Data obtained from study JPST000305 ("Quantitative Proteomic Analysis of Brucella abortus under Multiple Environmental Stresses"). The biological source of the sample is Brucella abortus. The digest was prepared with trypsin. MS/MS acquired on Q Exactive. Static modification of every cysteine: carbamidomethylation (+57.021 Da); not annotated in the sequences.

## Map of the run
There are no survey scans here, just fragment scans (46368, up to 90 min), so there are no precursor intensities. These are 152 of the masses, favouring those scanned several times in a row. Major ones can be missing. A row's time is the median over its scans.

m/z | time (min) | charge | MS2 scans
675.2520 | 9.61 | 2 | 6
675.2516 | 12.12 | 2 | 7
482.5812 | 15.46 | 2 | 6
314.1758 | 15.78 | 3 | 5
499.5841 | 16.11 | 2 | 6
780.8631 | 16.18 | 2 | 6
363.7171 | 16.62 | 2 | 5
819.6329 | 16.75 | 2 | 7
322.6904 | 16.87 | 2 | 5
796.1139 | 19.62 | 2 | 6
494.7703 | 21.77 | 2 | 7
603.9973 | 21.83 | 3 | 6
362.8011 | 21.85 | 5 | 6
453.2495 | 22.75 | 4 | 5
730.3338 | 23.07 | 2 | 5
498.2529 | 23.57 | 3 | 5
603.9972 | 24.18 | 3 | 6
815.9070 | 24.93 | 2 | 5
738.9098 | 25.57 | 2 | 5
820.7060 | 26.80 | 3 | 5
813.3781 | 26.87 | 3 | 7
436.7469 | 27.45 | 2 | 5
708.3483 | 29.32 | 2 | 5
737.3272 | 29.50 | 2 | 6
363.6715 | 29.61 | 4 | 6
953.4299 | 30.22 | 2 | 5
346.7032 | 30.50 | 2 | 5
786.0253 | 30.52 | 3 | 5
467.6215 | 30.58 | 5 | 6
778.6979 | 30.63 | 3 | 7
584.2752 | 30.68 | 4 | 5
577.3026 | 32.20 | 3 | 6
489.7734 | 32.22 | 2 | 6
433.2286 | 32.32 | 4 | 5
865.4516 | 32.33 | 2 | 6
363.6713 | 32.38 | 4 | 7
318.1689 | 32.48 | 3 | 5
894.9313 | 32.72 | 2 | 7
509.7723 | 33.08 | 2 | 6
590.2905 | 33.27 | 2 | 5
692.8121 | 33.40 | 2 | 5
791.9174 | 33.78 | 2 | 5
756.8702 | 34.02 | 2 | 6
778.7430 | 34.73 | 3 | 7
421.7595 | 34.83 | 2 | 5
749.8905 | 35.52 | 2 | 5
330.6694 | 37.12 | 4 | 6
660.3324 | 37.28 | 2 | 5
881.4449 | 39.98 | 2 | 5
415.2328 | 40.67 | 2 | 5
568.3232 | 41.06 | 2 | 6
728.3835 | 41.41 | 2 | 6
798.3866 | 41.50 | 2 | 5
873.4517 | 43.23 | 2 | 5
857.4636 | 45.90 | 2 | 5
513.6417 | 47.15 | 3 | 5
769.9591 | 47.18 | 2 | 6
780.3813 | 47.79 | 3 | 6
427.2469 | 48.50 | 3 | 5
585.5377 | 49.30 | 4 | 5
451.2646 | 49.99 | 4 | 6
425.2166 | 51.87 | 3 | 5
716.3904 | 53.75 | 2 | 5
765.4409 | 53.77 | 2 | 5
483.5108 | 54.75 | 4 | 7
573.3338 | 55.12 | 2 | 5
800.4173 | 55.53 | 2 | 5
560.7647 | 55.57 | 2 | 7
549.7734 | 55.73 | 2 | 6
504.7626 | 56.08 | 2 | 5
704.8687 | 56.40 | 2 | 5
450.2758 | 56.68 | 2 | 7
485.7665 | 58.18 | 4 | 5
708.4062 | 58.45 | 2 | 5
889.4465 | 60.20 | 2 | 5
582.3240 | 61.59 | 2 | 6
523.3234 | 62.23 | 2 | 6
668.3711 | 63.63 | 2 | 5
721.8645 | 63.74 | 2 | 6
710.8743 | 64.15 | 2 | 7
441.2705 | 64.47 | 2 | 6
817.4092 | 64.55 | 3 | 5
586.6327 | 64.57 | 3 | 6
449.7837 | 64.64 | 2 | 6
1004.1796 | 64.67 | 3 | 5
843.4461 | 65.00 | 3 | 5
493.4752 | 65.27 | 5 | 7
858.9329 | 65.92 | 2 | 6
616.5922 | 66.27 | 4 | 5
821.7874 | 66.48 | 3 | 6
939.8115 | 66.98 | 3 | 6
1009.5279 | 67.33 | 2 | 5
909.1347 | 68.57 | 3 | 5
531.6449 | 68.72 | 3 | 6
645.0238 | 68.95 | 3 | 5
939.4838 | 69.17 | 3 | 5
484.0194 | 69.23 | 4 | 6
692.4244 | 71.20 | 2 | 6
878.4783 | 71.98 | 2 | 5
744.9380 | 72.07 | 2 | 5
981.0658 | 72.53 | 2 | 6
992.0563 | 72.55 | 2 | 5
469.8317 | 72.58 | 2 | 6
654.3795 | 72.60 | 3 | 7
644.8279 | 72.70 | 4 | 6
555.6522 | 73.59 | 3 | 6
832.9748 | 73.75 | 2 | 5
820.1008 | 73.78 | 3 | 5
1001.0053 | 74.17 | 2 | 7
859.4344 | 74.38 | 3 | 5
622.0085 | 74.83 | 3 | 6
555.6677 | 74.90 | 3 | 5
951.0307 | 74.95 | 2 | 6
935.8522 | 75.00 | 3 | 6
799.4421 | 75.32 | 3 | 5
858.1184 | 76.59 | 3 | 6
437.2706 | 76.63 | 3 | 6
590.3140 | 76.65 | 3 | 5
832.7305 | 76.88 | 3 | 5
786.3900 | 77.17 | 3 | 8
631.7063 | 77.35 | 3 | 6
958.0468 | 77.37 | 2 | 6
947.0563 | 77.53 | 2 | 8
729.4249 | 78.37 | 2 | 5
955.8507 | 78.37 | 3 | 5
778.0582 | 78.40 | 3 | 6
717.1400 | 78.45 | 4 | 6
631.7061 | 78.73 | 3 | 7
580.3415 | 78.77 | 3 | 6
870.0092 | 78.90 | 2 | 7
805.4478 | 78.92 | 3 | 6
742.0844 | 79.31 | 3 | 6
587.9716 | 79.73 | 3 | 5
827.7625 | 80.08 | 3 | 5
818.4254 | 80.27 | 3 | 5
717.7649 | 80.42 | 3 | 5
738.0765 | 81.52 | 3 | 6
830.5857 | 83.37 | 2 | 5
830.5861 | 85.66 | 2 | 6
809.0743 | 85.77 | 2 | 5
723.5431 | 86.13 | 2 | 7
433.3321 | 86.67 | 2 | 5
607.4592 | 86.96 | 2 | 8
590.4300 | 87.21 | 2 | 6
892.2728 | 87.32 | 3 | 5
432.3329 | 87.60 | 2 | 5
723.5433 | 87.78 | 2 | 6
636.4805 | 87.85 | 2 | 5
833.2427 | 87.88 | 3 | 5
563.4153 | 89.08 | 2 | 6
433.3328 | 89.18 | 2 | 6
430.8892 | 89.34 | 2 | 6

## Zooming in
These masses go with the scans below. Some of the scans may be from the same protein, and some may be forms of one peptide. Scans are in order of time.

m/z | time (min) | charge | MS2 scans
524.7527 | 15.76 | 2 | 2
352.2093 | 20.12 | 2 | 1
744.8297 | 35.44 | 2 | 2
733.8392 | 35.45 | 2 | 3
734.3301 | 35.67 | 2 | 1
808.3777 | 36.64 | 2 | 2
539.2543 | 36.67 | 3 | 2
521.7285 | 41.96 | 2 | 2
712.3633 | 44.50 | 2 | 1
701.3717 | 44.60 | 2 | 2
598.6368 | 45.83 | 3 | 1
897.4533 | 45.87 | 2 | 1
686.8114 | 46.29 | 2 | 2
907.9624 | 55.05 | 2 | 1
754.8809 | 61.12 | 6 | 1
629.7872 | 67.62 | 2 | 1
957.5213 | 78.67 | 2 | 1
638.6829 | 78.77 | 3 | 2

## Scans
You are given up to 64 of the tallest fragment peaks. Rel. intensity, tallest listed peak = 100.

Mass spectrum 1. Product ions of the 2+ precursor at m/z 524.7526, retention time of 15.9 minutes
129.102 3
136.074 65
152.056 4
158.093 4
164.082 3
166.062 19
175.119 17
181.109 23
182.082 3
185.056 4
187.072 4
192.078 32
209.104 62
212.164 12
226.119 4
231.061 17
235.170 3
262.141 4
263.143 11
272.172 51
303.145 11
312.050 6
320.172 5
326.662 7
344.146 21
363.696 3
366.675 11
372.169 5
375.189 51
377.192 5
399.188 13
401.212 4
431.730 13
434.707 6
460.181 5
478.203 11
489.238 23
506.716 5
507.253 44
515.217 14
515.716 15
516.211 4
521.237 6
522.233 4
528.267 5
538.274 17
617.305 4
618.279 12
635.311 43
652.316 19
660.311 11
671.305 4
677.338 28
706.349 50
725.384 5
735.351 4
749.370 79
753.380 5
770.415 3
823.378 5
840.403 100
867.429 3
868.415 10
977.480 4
Leading candidate: AHYRPQNY (99%)
Source protein: Lectin-like protein BA14k (BruAb2_0497, P0C8N0)
Identified fragments: {"imm. Y": 136.074, "a2+": 181.109, "y1+": 182.082, "b2+": 209.104, "b3+": 372.169, "b6++": 377.192, "y7++": 489.238, "y4+": 521.237, "b4+": 528.267, "y5-NH3+": 660.311, "y5+": 677.338, "a6+": 725.384, "b6+": 753.380, "y6-NH3+": 823.378, "y6+": 840.403, "b7+": 867.429}

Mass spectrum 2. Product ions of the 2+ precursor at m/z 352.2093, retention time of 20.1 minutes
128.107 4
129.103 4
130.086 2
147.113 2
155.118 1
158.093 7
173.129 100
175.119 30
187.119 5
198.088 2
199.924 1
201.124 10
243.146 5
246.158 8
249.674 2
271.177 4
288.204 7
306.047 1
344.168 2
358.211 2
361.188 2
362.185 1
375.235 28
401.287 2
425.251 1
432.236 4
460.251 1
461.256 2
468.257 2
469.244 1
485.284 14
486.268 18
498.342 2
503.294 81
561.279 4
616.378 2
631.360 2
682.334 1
Leading candidate: no peptide assigned

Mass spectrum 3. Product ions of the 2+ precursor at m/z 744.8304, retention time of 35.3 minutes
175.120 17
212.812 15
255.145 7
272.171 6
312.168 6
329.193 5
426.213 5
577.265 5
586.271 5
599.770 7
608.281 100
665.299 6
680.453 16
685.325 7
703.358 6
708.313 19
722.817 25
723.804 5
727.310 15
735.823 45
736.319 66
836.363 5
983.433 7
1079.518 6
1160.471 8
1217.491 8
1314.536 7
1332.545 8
Leading candidate: ASDNTFQPYNGPR, carrying a sodium ion in place of a proton (+21.982 Da) at an undetermined site (40%)
Source protein: Lectin-like protein BA14k (BruAb2_0497, P0C8N0), if the peptide is right
Identified fragments: {"y1+": 175.120, "y2-NH3+": 255.145, "y2+": 272.171, "y3-NH3+": 312.168, "y3+": 329.193, "y4-NH3+": 426.213, "y6+": 703.358, "precursor-H2O++": 735.823, "precursor-NH3++": 736.319, "y9+": 1079.518, "b10+": 1160.471, "b11+": 1217.491, "b12+": 1314.536}

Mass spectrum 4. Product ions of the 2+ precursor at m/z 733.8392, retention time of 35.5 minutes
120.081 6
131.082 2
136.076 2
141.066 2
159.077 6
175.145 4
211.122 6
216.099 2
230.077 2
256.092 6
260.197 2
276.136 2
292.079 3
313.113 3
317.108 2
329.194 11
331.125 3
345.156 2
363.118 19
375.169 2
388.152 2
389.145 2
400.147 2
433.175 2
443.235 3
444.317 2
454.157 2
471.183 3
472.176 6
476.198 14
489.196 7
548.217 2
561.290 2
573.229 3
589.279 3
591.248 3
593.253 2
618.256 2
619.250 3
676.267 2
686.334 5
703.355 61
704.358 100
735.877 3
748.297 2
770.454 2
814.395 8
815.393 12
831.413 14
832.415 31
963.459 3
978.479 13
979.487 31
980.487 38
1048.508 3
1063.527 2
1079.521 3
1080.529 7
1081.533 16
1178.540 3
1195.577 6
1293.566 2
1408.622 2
Leading candidate: ASDNTFQPYNGPR (99%)
Source protein: Lectin-like protein BA14k (BruAb2_0497, P0C8N0)
Identified fragments: {"imm. F": 120.081, "a2+": 131.082, "imm. Y": 136.076, "b2-H2O+": 141.066, "b2+": 159.077, "b3-H2O+": 256.092, "int. DNT-H2O": 313.113, "int. SDN": 317.108, "y3+": 329.194, "int. DNT": 331.125, "int. PYN": 375.169, "b4+": 388.152, "y4+": 443.235, "b5-H2O+": 471.183, "b5+": 489.196, "y5-NH3+": 589.279, "b6-H2O+": 618.256, "y6-NH3+": 686.334, "y6+": 703.355, "y7-NH3+": 814.395, "y7+": 831.413, "y8+": 978.479, "y9+": 1079.521}

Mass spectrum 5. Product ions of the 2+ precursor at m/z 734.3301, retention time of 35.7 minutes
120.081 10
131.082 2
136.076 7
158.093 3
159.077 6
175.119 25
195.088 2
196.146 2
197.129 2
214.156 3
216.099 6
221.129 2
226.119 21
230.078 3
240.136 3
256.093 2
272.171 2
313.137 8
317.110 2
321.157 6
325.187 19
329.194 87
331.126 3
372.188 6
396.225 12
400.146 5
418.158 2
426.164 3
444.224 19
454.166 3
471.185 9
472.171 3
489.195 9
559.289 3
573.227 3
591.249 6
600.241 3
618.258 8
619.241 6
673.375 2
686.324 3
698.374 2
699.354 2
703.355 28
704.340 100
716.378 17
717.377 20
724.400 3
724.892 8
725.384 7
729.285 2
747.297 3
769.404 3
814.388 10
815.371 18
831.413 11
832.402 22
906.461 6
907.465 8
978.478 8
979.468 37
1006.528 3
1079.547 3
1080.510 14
Against scan 4, this peptide measures about 0.98 Da heavier. The peaks in common include scan 4's b2+, b5+ and y3+. Moved by the same mass: that scan's y4+ to 444.224, y6+ to 704.340, y7+ to 832.402, y8+ to 979.468, y9+ to 1080.510.
Leading candidate: ASDNTFQPYN(deam)GPR (99%)
Source protein: Lectin-like protein BA14k (BruAb2_0497, P0C8N0)
Identified fragments: {"imm. F": 120.081, "a2+": 131.082, "imm. Y": 136.076, "y1-NH3+": 158.093, "b2+": 159.077, "y1+": 175.119, "int. NT": 216.099, "int. QP": 226.119, "int. DN": 230.078, "b3-H2O+": 256.093, "y2+": 272.171, "int. SDN": 317.110, "y3+": 329.194, "int. DNT": 331.126, "int. SDNT": 418.158, "y4+": 444.224, "b5-H2O+": 471.185, "b5-NH3+": 472.171, "b5+": 489.195, "b6-H2O+": 618.258, "b6-NH3+": 619.241, "y6+": 704.340, "b7-NH3+": 747.297, "y7-NH3+": 815.371, "y7+": 832.402, "y8+": 979.468, "y9+": 1080.510}

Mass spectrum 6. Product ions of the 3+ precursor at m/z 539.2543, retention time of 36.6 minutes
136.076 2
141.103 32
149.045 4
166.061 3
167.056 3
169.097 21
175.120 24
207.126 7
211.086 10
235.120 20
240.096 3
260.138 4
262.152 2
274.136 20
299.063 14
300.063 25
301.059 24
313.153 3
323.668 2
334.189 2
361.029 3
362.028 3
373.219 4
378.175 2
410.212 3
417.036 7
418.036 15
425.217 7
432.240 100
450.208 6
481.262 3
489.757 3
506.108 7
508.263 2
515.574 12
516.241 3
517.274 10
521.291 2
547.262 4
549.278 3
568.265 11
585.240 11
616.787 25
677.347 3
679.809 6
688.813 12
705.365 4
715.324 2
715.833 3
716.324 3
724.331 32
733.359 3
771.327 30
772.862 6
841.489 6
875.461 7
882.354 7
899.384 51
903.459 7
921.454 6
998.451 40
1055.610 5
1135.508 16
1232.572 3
Leading candidate: APAGSPHVQWCYSR (99%)
Source protein: Lectin-like protein BA14k (BruAb2_0497, P0C8N0)
Identified fragments: {"imm. Y": 136.076, "a2+": 141.103, "b2+": 169.097, "y1+": 175.120, "int. PH-CO": 207.126, "int. PH": 235.120, "y2+": 262.152, "int. PAGS": 313.153, "int. PHV": 334.189, "y3+": 425.217, "y13+++": 515.574, "int. PAGSPH": 547.262, "y8++": 568.265, "y4+": 585.240, "y9++": 616.787, "y11-H2O++": 679.809, "y11++": 688.813, "y12-H2O++": 715.324, "y12++": 724.331, "y5+": 771.327, "y13++": 772.862, "y6-NH3+": 882.354, "y6+": 899.384, "y7+": 998.451, "y8+": 1135.508, "y9+": 1232.572}

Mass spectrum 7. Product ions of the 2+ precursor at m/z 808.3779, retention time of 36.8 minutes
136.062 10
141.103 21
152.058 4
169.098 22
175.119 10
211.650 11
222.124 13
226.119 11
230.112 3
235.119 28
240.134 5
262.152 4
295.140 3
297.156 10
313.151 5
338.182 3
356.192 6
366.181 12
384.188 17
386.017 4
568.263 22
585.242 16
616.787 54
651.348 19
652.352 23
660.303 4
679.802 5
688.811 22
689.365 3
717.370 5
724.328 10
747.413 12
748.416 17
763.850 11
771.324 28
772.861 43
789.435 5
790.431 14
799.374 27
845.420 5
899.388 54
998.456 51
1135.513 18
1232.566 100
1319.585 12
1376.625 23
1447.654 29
The same neutral mass as scan 6, in a different charge state and at about the same time. The peaks in common include that scan's y7+, y8+, y8++, y9+, y9++, y11++, y12++ and y13++.
Leading candidate: APAGSPHVQWCYSR (99%)
Source protein: Lectin-like protein BA14k (BruAb2_0497, P0C8N0)
Identified fragments: {"a2+": 141.103, "b2+": 169.098, "y1+": 175.119, "b3-H2O+": 222.124, "int. PAG": 226.119, "int. PH": 235.119, "b3+": 240.134, "y2+": 262.152, "b4+": 297.156, "int. PAGS": 313.151, "a5+": 356.192, "b5-H2O+": 366.181, "b5+": 384.188, "y8++": 568.263, "y4+": 585.242, "y9++": 616.787, "y10++": 660.303, "y11-H2O++": 679.802, "y11++": 688.811, "b8+": 717.370, "y12++": 724.328, "y13-H2O++": 763.850, "y5+": 771.324, "y13++": 772.861, "precursor-H2O++": 799.374, "b9+": 845.420, "y6+": 899.388, "y7+": 998.456, "y8+": 1135.513, "y9+": 1232.566, "y10+": 1319.585, "y11+": 1376.625, "y12+": 1447.654}

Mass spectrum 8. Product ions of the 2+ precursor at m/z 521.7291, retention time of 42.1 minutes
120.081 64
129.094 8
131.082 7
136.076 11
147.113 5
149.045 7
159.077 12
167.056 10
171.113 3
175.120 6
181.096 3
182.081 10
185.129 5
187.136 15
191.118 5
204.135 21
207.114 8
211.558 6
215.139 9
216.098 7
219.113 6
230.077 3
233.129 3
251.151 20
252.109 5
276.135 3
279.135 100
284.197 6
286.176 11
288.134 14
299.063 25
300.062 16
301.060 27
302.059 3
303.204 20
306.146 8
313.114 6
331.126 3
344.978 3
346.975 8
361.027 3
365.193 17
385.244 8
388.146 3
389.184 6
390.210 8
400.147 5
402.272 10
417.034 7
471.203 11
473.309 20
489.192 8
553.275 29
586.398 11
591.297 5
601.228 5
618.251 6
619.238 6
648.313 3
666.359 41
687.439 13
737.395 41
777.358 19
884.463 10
Compared with scan 4, this peptide measures about 424.22 Da lighter. Recurring here: that scan's b2+, b4+ and b5+. Shifted by that mass: that scan's y6+ to 279.135 (y2+ here).
Leading candidate: ASDNTFQPY (98%)
Source protein: Lectin-like protein BA14k (BruAb2_0497, P0C8N0)
Identified fragments: {"imm. F": 120.081, "a2+": 131.082, "imm. Y": 136.076, "b2+": 159.077, "y1+": 182.081, "y2+": 279.135, "int. DNT-H2O": 313.114, "int. DNT": 331.126, "b4+": 388.146, "y3-H2O+": 389.184, "b5+": 489.192, "b6-H2O+": 618.251, "b6-NH3+": 619.238}

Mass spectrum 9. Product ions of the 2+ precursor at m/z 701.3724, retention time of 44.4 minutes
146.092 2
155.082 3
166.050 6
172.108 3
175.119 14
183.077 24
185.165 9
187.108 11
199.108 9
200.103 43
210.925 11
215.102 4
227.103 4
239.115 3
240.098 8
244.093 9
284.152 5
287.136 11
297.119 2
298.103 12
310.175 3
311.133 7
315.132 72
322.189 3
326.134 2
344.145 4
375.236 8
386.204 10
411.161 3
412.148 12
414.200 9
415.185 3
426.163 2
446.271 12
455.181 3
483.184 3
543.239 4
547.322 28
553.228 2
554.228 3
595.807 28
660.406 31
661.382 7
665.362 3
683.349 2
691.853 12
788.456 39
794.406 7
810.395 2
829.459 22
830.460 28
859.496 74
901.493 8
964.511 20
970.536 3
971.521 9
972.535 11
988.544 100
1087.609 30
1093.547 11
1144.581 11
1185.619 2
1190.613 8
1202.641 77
Leading candidate: AQDVEAQLTATVR (99%)
Source protein: DUF883 domain-containing protein (BruAb1_1648, Q57BL6)
Identified fragments: {"a2+": 172.108, "y1+": 175.119, "b2-NH3+": 183.077, "int. DV-CO": 187.108, "b2+": 200.103, "int. DV": 215.102, "int. QD": 244.093, "a3+": 287.136, "b3-H2O+": 297.119, "b3-NH3+": 298.103, "b3+": 315.132, "y6-NH3++": 322.189, "int. DVE-H2O": 326.134, "int. DVE": 344.145, "y3+": 375.236, "a4+": 386.204, "b4+": 414.200, "int. DVEA": 415.185, "y4+": 446.271, "b5+": 543.239, "y5+": 547.322, "y6+": 660.406, "y7+": 788.456, "y8+": 859.496, "y9-H2O+": 970.536, "y9-NH3+": 971.521, "y9+": 988.544, "y10+": 1087.609, "y11-NH3+": 1185.619, "y11+": 1202.641}
Probably co-isolated: LVPEGIEGQVAYK (2+), giving y2+ 310.175, y6+ 665.362, y7+ 794.406, y9+ 964.511, y11+ 1190.613

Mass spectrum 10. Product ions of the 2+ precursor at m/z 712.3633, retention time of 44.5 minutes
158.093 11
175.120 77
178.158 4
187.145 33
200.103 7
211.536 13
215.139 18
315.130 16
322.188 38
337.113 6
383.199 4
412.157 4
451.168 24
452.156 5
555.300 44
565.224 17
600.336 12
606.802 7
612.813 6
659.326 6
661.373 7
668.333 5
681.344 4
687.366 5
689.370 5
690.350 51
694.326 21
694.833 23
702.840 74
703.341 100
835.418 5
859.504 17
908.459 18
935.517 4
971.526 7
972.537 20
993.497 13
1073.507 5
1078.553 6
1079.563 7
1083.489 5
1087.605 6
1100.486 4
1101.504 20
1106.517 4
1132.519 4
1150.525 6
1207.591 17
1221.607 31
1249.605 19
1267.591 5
Leading candidate: AQDVEAQLTATVR + a sodium ion in place of a proton (+21.982 Da) (site open) (40%)
Source protein: DUF883 domain-containing protein (BruAb1_1648, Q57BL6), if the peptide is right
Identified fragments: {"y1-NH3+": 158.093, "y1+": 175.120, "b2+": 200.103, "y6-NH3++": 322.188, "b3+": 337.113, "b5+": 565.224, "y11++": 612.813, "y12-NH3++": 668.333, "y8+": 859.504, "y9-NH3+": 971.526, "y10+": 1087.605, "b11-H2O+": 1132.519, "b11+": 1150.525, "y11-NH3+": 1207.591, "a12+": 1221.607, "b12+": 1249.605}

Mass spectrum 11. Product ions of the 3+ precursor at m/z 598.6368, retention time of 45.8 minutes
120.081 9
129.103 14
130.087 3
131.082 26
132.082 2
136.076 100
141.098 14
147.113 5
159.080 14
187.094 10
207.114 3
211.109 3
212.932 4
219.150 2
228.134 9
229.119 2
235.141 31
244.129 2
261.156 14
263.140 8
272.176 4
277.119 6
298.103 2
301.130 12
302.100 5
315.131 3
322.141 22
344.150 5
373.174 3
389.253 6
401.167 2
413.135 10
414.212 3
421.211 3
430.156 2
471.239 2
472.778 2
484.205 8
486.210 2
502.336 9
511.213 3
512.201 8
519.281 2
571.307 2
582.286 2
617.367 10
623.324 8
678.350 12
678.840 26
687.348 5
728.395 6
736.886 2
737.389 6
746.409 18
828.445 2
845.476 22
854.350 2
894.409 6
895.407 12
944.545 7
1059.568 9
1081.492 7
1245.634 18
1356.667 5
Leading candidate: SAYVQGEDVVEDLKNK (99%)
Source protein: DUF883 domain-containing protein (BruAb1_1648, Q57BL6)
Identified fragments: {"y1-H2O+": 129.103, "y1-NH3+": 130.087, "y2++": 131.082, "imm. Y": 136.076, "y1+": 147.113, "int. VE-H2O": 211.109, "int. VQ": 228.134, "int. VE": 229.119, "y2-NH3+": 244.129, "y2+": 261.156, "int. YV": 263.140, "int. GED": 302.100, "int. QGE": 315.131, "b3+": 322.141, "int. EDV": 344.150, "y3+": 389.253, "int. GEDV": 401.167, "b4+": 421.211, "int. QGED": 430.156, "y8++": 472.778, "y4+": 502.336, "y5+": 617.367, "y11++": 623.324, "y12-H2O++": 678.350, "y12-NH3++": 678.840, "y12++": 687.348, "y6-H2O+": 728.395, "y13++": 736.886, "y6+": 746.409, "y7-NH3+": 828.445, "y7+": 845.476, "y8+": 944.545, "y9+": 1059.568, "y11+": 1245.634, "y12-NH3+": 1356.667}

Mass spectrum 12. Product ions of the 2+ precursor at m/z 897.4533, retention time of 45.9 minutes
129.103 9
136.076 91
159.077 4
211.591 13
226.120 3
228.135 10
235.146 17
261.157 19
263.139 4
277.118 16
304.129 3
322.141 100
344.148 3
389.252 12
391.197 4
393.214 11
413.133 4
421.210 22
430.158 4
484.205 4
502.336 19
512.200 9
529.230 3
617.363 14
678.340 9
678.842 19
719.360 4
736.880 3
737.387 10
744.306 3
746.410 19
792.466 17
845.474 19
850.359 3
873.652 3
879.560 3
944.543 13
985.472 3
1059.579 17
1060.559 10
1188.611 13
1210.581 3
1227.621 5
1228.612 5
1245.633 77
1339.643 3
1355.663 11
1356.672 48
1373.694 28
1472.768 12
Same neutral mass as scan 11, at another charge and at about the same time. The peaks in common include scan 11's y4+, y5+, y6+, y7+, y8+, y9+, y11+ and y13++.
Leading candidate: SAYVQGEDVVEDLKNK (99%)
Source protein: DUF883 domain-containing protein (BruAb1_1648, Q57BL6)
Identified fragments: {"y1-H2O+": 129.103, "imm. Y": 136.076, "b2+": 159.077, "int. VQ": 228.135, "int. YV-CO": 235.146, "y2+": 261.157, "int. YV": 263.139, "b3-H2O+": 304.129, "b3+": 322.141, "int. EDV": 344.148, "y3+": 389.252, "int. YVQ": 391.197, "a4+": 393.214, "b4+": 421.210, "int. QGED": 430.158, "y4+": 502.336, "y5+": 617.363, "y12-H2O++": 678.340, "y12-NH3++": 678.842, "y13++": 736.880, "y6+": 746.410, "y7+": 845.474, "b8+": 850.359, "y8+": 944.543, "y9+": 1059.579, "y10+": 1188.611, "y11-H2O+": 1227.621, "y11-NH3+": 1228.612, "y11+": 1245.633, "y12-NH3+": 1356.672, "y12+": 1373.694, "y13+": 1472.768}

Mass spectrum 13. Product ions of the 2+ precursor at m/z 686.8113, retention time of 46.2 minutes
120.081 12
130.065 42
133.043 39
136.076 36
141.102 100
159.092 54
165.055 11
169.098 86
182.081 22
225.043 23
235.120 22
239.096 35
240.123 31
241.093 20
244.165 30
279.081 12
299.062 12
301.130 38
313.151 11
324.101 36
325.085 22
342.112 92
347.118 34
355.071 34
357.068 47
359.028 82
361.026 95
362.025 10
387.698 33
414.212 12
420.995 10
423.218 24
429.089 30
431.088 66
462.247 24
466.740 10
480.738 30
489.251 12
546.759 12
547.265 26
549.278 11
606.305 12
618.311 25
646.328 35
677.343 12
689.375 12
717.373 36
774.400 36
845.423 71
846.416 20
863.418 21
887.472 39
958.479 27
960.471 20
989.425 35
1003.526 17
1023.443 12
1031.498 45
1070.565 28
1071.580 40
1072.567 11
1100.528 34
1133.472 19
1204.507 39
Against scan 6, this peptide measures about 243.13 Da lighter. Recurring here: that scan's b2+. Shifted by that mass: that scan's y3+ to 182.081 (y1+ here), y4+ to 342.112 (y2+ here), y9+ to 989.425 (y7+ here).
Leading candidate: APAGSPHVQWCY (99%)
Source protein: Lectin-like protein BA14k (BruAb2_0497, P0C8N0)
Identified fragments: {"imm. C(cam)": 133.043, "imm. Y": 136.076, "a2+": 141.102, "imm. W": 159.092, "b2+": 169.098, "y1+": 182.081, "int. PAGS": 313.151, "y2-H2O+": 324.101, "y2+": 342.112, "b9-H2O++": 414.212, "b9++": 423.218, "int. PHVQ": 462.247, "int. PAGSPH": 547.265, "b7+": 618.311, "a8+": 689.375, "b8+": 717.373, "b9+": 845.423, "y7+": 989.425, "b10+": 1031.498, "y9+": 1133.472, "y10+": 1204.507}

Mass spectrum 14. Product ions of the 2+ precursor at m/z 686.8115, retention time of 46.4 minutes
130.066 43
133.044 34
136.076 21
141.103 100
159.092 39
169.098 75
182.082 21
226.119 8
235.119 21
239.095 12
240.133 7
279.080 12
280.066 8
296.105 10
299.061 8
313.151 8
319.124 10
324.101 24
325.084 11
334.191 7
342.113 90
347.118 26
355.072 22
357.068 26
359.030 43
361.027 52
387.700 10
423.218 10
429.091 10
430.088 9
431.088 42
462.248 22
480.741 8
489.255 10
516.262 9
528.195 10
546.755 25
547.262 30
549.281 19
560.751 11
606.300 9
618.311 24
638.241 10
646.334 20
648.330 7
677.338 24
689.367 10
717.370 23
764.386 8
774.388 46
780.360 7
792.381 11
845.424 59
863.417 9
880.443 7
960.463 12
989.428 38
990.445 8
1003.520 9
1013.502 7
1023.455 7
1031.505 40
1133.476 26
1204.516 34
The same precursor as scan 13 and at about the same time. The peaks in common include scan 13's b9+, b9++, b10+, y1+, y2+, y7+, y9+ and y10+.
Leading candidate: APAGSPHVQWCY (99%)
Source protein: Lectin-like protein BA14k (BruAb2_0497, P0C8N0)
Identified fragments: {"imm. C(cam)": 133.044, "imm. Y": 136.076, "a2+": 141.103, "imm. W": 159.092, "b2+": 169.098, "y1+": 182.082, "int. PAG": 226.119, "int. PH": 235.119, "b3+": 240.133, "int. PAGS": 313.151, "int. WC-CO": 319.124, "y2-H2O+": 324.101, "y2+": 342.113, "int. WC": 347.118, "b9++": 423.218, "int. PHVQ": 462.248, "b10++": 516.262, "y3+": 528.195, "int. PAGSPH": 547.262, "b7+": 618.311, "y4-H2O+": 638.241, "int. PHVQW": 648.330, "b8+": 717.370, "b9+": 845.424, "y7+": 989.428, "a10+": 1003.520, "b10-H2O+": 1013.502, "b10+": 1031.505, "y9+": 1133.476, "y10+": 1204.516}

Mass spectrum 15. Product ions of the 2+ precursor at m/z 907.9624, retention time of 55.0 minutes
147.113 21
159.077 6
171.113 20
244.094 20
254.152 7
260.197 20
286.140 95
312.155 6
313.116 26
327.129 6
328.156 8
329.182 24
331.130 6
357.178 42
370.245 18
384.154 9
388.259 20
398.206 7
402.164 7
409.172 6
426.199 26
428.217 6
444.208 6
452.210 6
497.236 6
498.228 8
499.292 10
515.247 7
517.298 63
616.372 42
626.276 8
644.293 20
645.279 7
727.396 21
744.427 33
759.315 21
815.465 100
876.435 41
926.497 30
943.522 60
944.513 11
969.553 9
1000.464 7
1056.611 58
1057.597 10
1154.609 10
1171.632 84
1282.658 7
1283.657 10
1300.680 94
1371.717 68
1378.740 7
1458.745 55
Leading candidate: LGDASAEDLQAQVEQLK (99%)
Source protein: DUF883 domain-containing protein (BruAb1_1648, Q57BL6)
Identified fragments: {"y1+": 147.113, "int. AS": 159.077, "b2+": 171.113, "int. GDA": 244.094, "y2+": 260.197, "b3+": 286.140, "a4+": 329.182, "b4+": 357.178, "y3-H2O+": 370.245, "y3+": 388.259, "b5-H2O+": 426.199, "int. DLQA": 428.217, "b5+": 444.208, "b6-H2O+": 497.236, "y4-H2O+": 499.292, "b6+": 515.247, "y4+": 517.298, "y5+": 616.372, "b7-H2O+": 626.276, "b7+": 644.293, "y6-NH3+": 727.396, "y6+": 744.427, "b8+": 759.315, "y7+": 815.465, "y8-NH3+": 926.497, "y8+": 943.522, "b10+": 1000.464, "y9+": 1056.611, "y10-NH3+": 1154.609, "y10+": 1171.632, "y11-H2O+": 1282.658, "y11-NH3+": 1283.657, "y11+": 1300.680, "y12+": 1371.717, "y13+": 1458.745}

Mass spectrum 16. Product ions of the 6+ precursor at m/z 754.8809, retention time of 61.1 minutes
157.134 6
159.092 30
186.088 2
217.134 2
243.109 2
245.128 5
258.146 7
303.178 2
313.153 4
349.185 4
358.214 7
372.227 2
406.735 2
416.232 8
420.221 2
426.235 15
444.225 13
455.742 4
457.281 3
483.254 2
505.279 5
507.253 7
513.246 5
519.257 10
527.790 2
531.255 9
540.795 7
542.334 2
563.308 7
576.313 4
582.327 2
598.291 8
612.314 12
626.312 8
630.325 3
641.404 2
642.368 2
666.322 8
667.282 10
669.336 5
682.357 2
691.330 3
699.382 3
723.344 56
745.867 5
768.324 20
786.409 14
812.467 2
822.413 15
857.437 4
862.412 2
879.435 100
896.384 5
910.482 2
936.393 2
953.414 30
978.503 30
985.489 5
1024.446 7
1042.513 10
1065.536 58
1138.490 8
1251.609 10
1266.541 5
Leading candidate: no peptide assigned

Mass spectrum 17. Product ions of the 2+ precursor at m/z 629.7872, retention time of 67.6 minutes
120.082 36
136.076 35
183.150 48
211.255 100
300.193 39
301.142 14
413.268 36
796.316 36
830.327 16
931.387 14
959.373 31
Leading candidate: HNDGWWYPLA (60%)
Source protein: Lectin-like protein BA14k (BruAb2_0497, P0C8N0), if the peptide is right
Identified fragments: {"imm. Y": 136.076, "y3+": 300.193, "b6+": 796.316, "a7+": 931.387, "b7+": 959.373}

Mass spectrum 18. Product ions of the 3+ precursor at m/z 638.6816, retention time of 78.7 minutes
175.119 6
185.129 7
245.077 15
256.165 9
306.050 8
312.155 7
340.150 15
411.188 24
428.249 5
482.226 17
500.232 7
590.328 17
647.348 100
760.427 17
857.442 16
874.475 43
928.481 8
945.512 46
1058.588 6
Leading candidate: EDIAALAATLANLGSQTVR (99%)
Source protein: DUF883 domain-containing protein (BruAb1_1648, Q57BL6)
Identified fragments: {"y1+": 175.119, "int. IA": 185.129, "b2+": 245.077, "int. IAA": 256.165, "b3-H2O+": 340.150, "b4-H2O+": 411.188, "b5-H2O+": 482.226, "b5+": 500.232, "y5+": 590.328, "y6+": 647.348, "y7+": 760.427, "y8-NH3+": 857.442, "y8+": 874.475, "y9-NH3+": 928.481, "y9+": 945.512, "y10+": 1058.588}

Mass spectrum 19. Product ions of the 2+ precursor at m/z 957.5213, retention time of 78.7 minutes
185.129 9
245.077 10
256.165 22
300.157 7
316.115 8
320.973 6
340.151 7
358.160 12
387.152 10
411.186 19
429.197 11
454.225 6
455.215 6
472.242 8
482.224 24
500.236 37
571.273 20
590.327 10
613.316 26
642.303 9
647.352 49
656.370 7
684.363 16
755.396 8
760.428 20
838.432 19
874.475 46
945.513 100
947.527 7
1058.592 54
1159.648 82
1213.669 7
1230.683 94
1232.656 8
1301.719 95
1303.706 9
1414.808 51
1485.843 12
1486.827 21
The same neutral mass as scan 18, in a different charge state and at about the same time. Recurring here: that scan's b2+, b5+, y5+, y6+, y7+, y8+, y9+ and y10+.
Leading candidate: EDIAALAATLANLGSQTVR (99%)
Source protein: DUF883 domain-containing protein (BruAb1_1648, Q57BL6)
Identified fragments: {"int. IA": 185.129, "b2+": 245.077, "int. IAA": 256.165, "int. DIA": 300.157, "b3-H2O+": 340.151, "b3+": 358.160, "b4-H2O+": 411.186, "b4+": 429.197, "a5+": 472.242, "b5-H2O+": 482.224, "b5+": 500.236, "y5+": 590.327, "b6+": 613.316, "y6+": 647.352, "b7+": 684.363, "b8+": 755.396, "y7+": 760.428, "b9-H2O+": 838.432, "y8+": 874.475, "y9+": 945.513, "y10+": 1058.592, "y11+": 1159.648, "y12-NH3+": 1213.669, "y12+": 1230.683, "y13+": 1301.719, "y14+": 1414.808, "y15+": 1485.843}

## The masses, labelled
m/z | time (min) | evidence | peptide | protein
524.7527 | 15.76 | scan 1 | AHYRPQNY | BruAb2_0497
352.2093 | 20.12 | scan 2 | unassigned | -
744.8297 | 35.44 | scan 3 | ASDNTFQPYNGPR plus a sodium ion in place of a proton (+21.982 Da), site not determined (only a guess) | BruAb2_0497, if the peptide is right
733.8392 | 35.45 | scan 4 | ASDNTFQPYNGPR | BruAb2_0497
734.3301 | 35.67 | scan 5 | ASDNTFQPYN(deam)GPR | BruAb2_0497
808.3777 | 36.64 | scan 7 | APAGSPHVQWCYSR | BruAb2_0497
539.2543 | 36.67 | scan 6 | APAGSPHVQWCYSR | BruAb2_0497
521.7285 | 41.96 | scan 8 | ASDNTFQPY | BruAb2_0497
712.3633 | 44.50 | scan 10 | AQDVEAQLTATVR with a sodium ion in place of a proton (+21.982 Da); the site is not settled (only a guess) | DUF883 domain-containing protein (Q57BL6), if the peptide is right
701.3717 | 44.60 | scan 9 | AQDVEAQLTATVR | DUF883 domain-containing protein (Q57BL6)
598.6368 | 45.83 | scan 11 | SAYVQGEDVVEDLKNK | DUF883 domain-containing protein (Q57BL6)
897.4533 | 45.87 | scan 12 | SAYVQGEDVVEDLKNK | DUF883 domain-containing protein (Q57BL6)
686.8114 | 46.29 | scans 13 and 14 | APAGSPHVQWCY | BruAb2_0497
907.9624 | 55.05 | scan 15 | LGDASAEDLQAQVEQLK | DUF883 domain-containing protein (Q57BL6)
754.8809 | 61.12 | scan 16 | unassigned | -
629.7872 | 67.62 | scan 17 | HNDGWWYPLA (uncertain) | BruAb2_0497, if the peptide is right
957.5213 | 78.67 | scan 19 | EDIAALAATLANLGSQTVR | DUF883 domain-containing protein (Q57BL6)
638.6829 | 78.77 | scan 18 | EDIAALAATLANLGSQTVR | DUF883 domain-containing protein (Q57BL6)

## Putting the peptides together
- Scans 1, 4, 5, 6, 7, 8, 13 and 14: 5 peptides of Lectin-like protein BA14k (BruAb2_0497, P0C8N0). These scans cover residues 45-52, 107-120 and 126-138 of its 147 residues. Scans 3 and 17 may belong here too.
- Scans 9, 11, 12, 15, 18 and 19: 4 peptides of DUF883 domain-containing protein (BruAb1_1648, Q57BL6). These scans cover residues 19-54 and 66-94 of its 117 residues. Scan 10 may belong here too.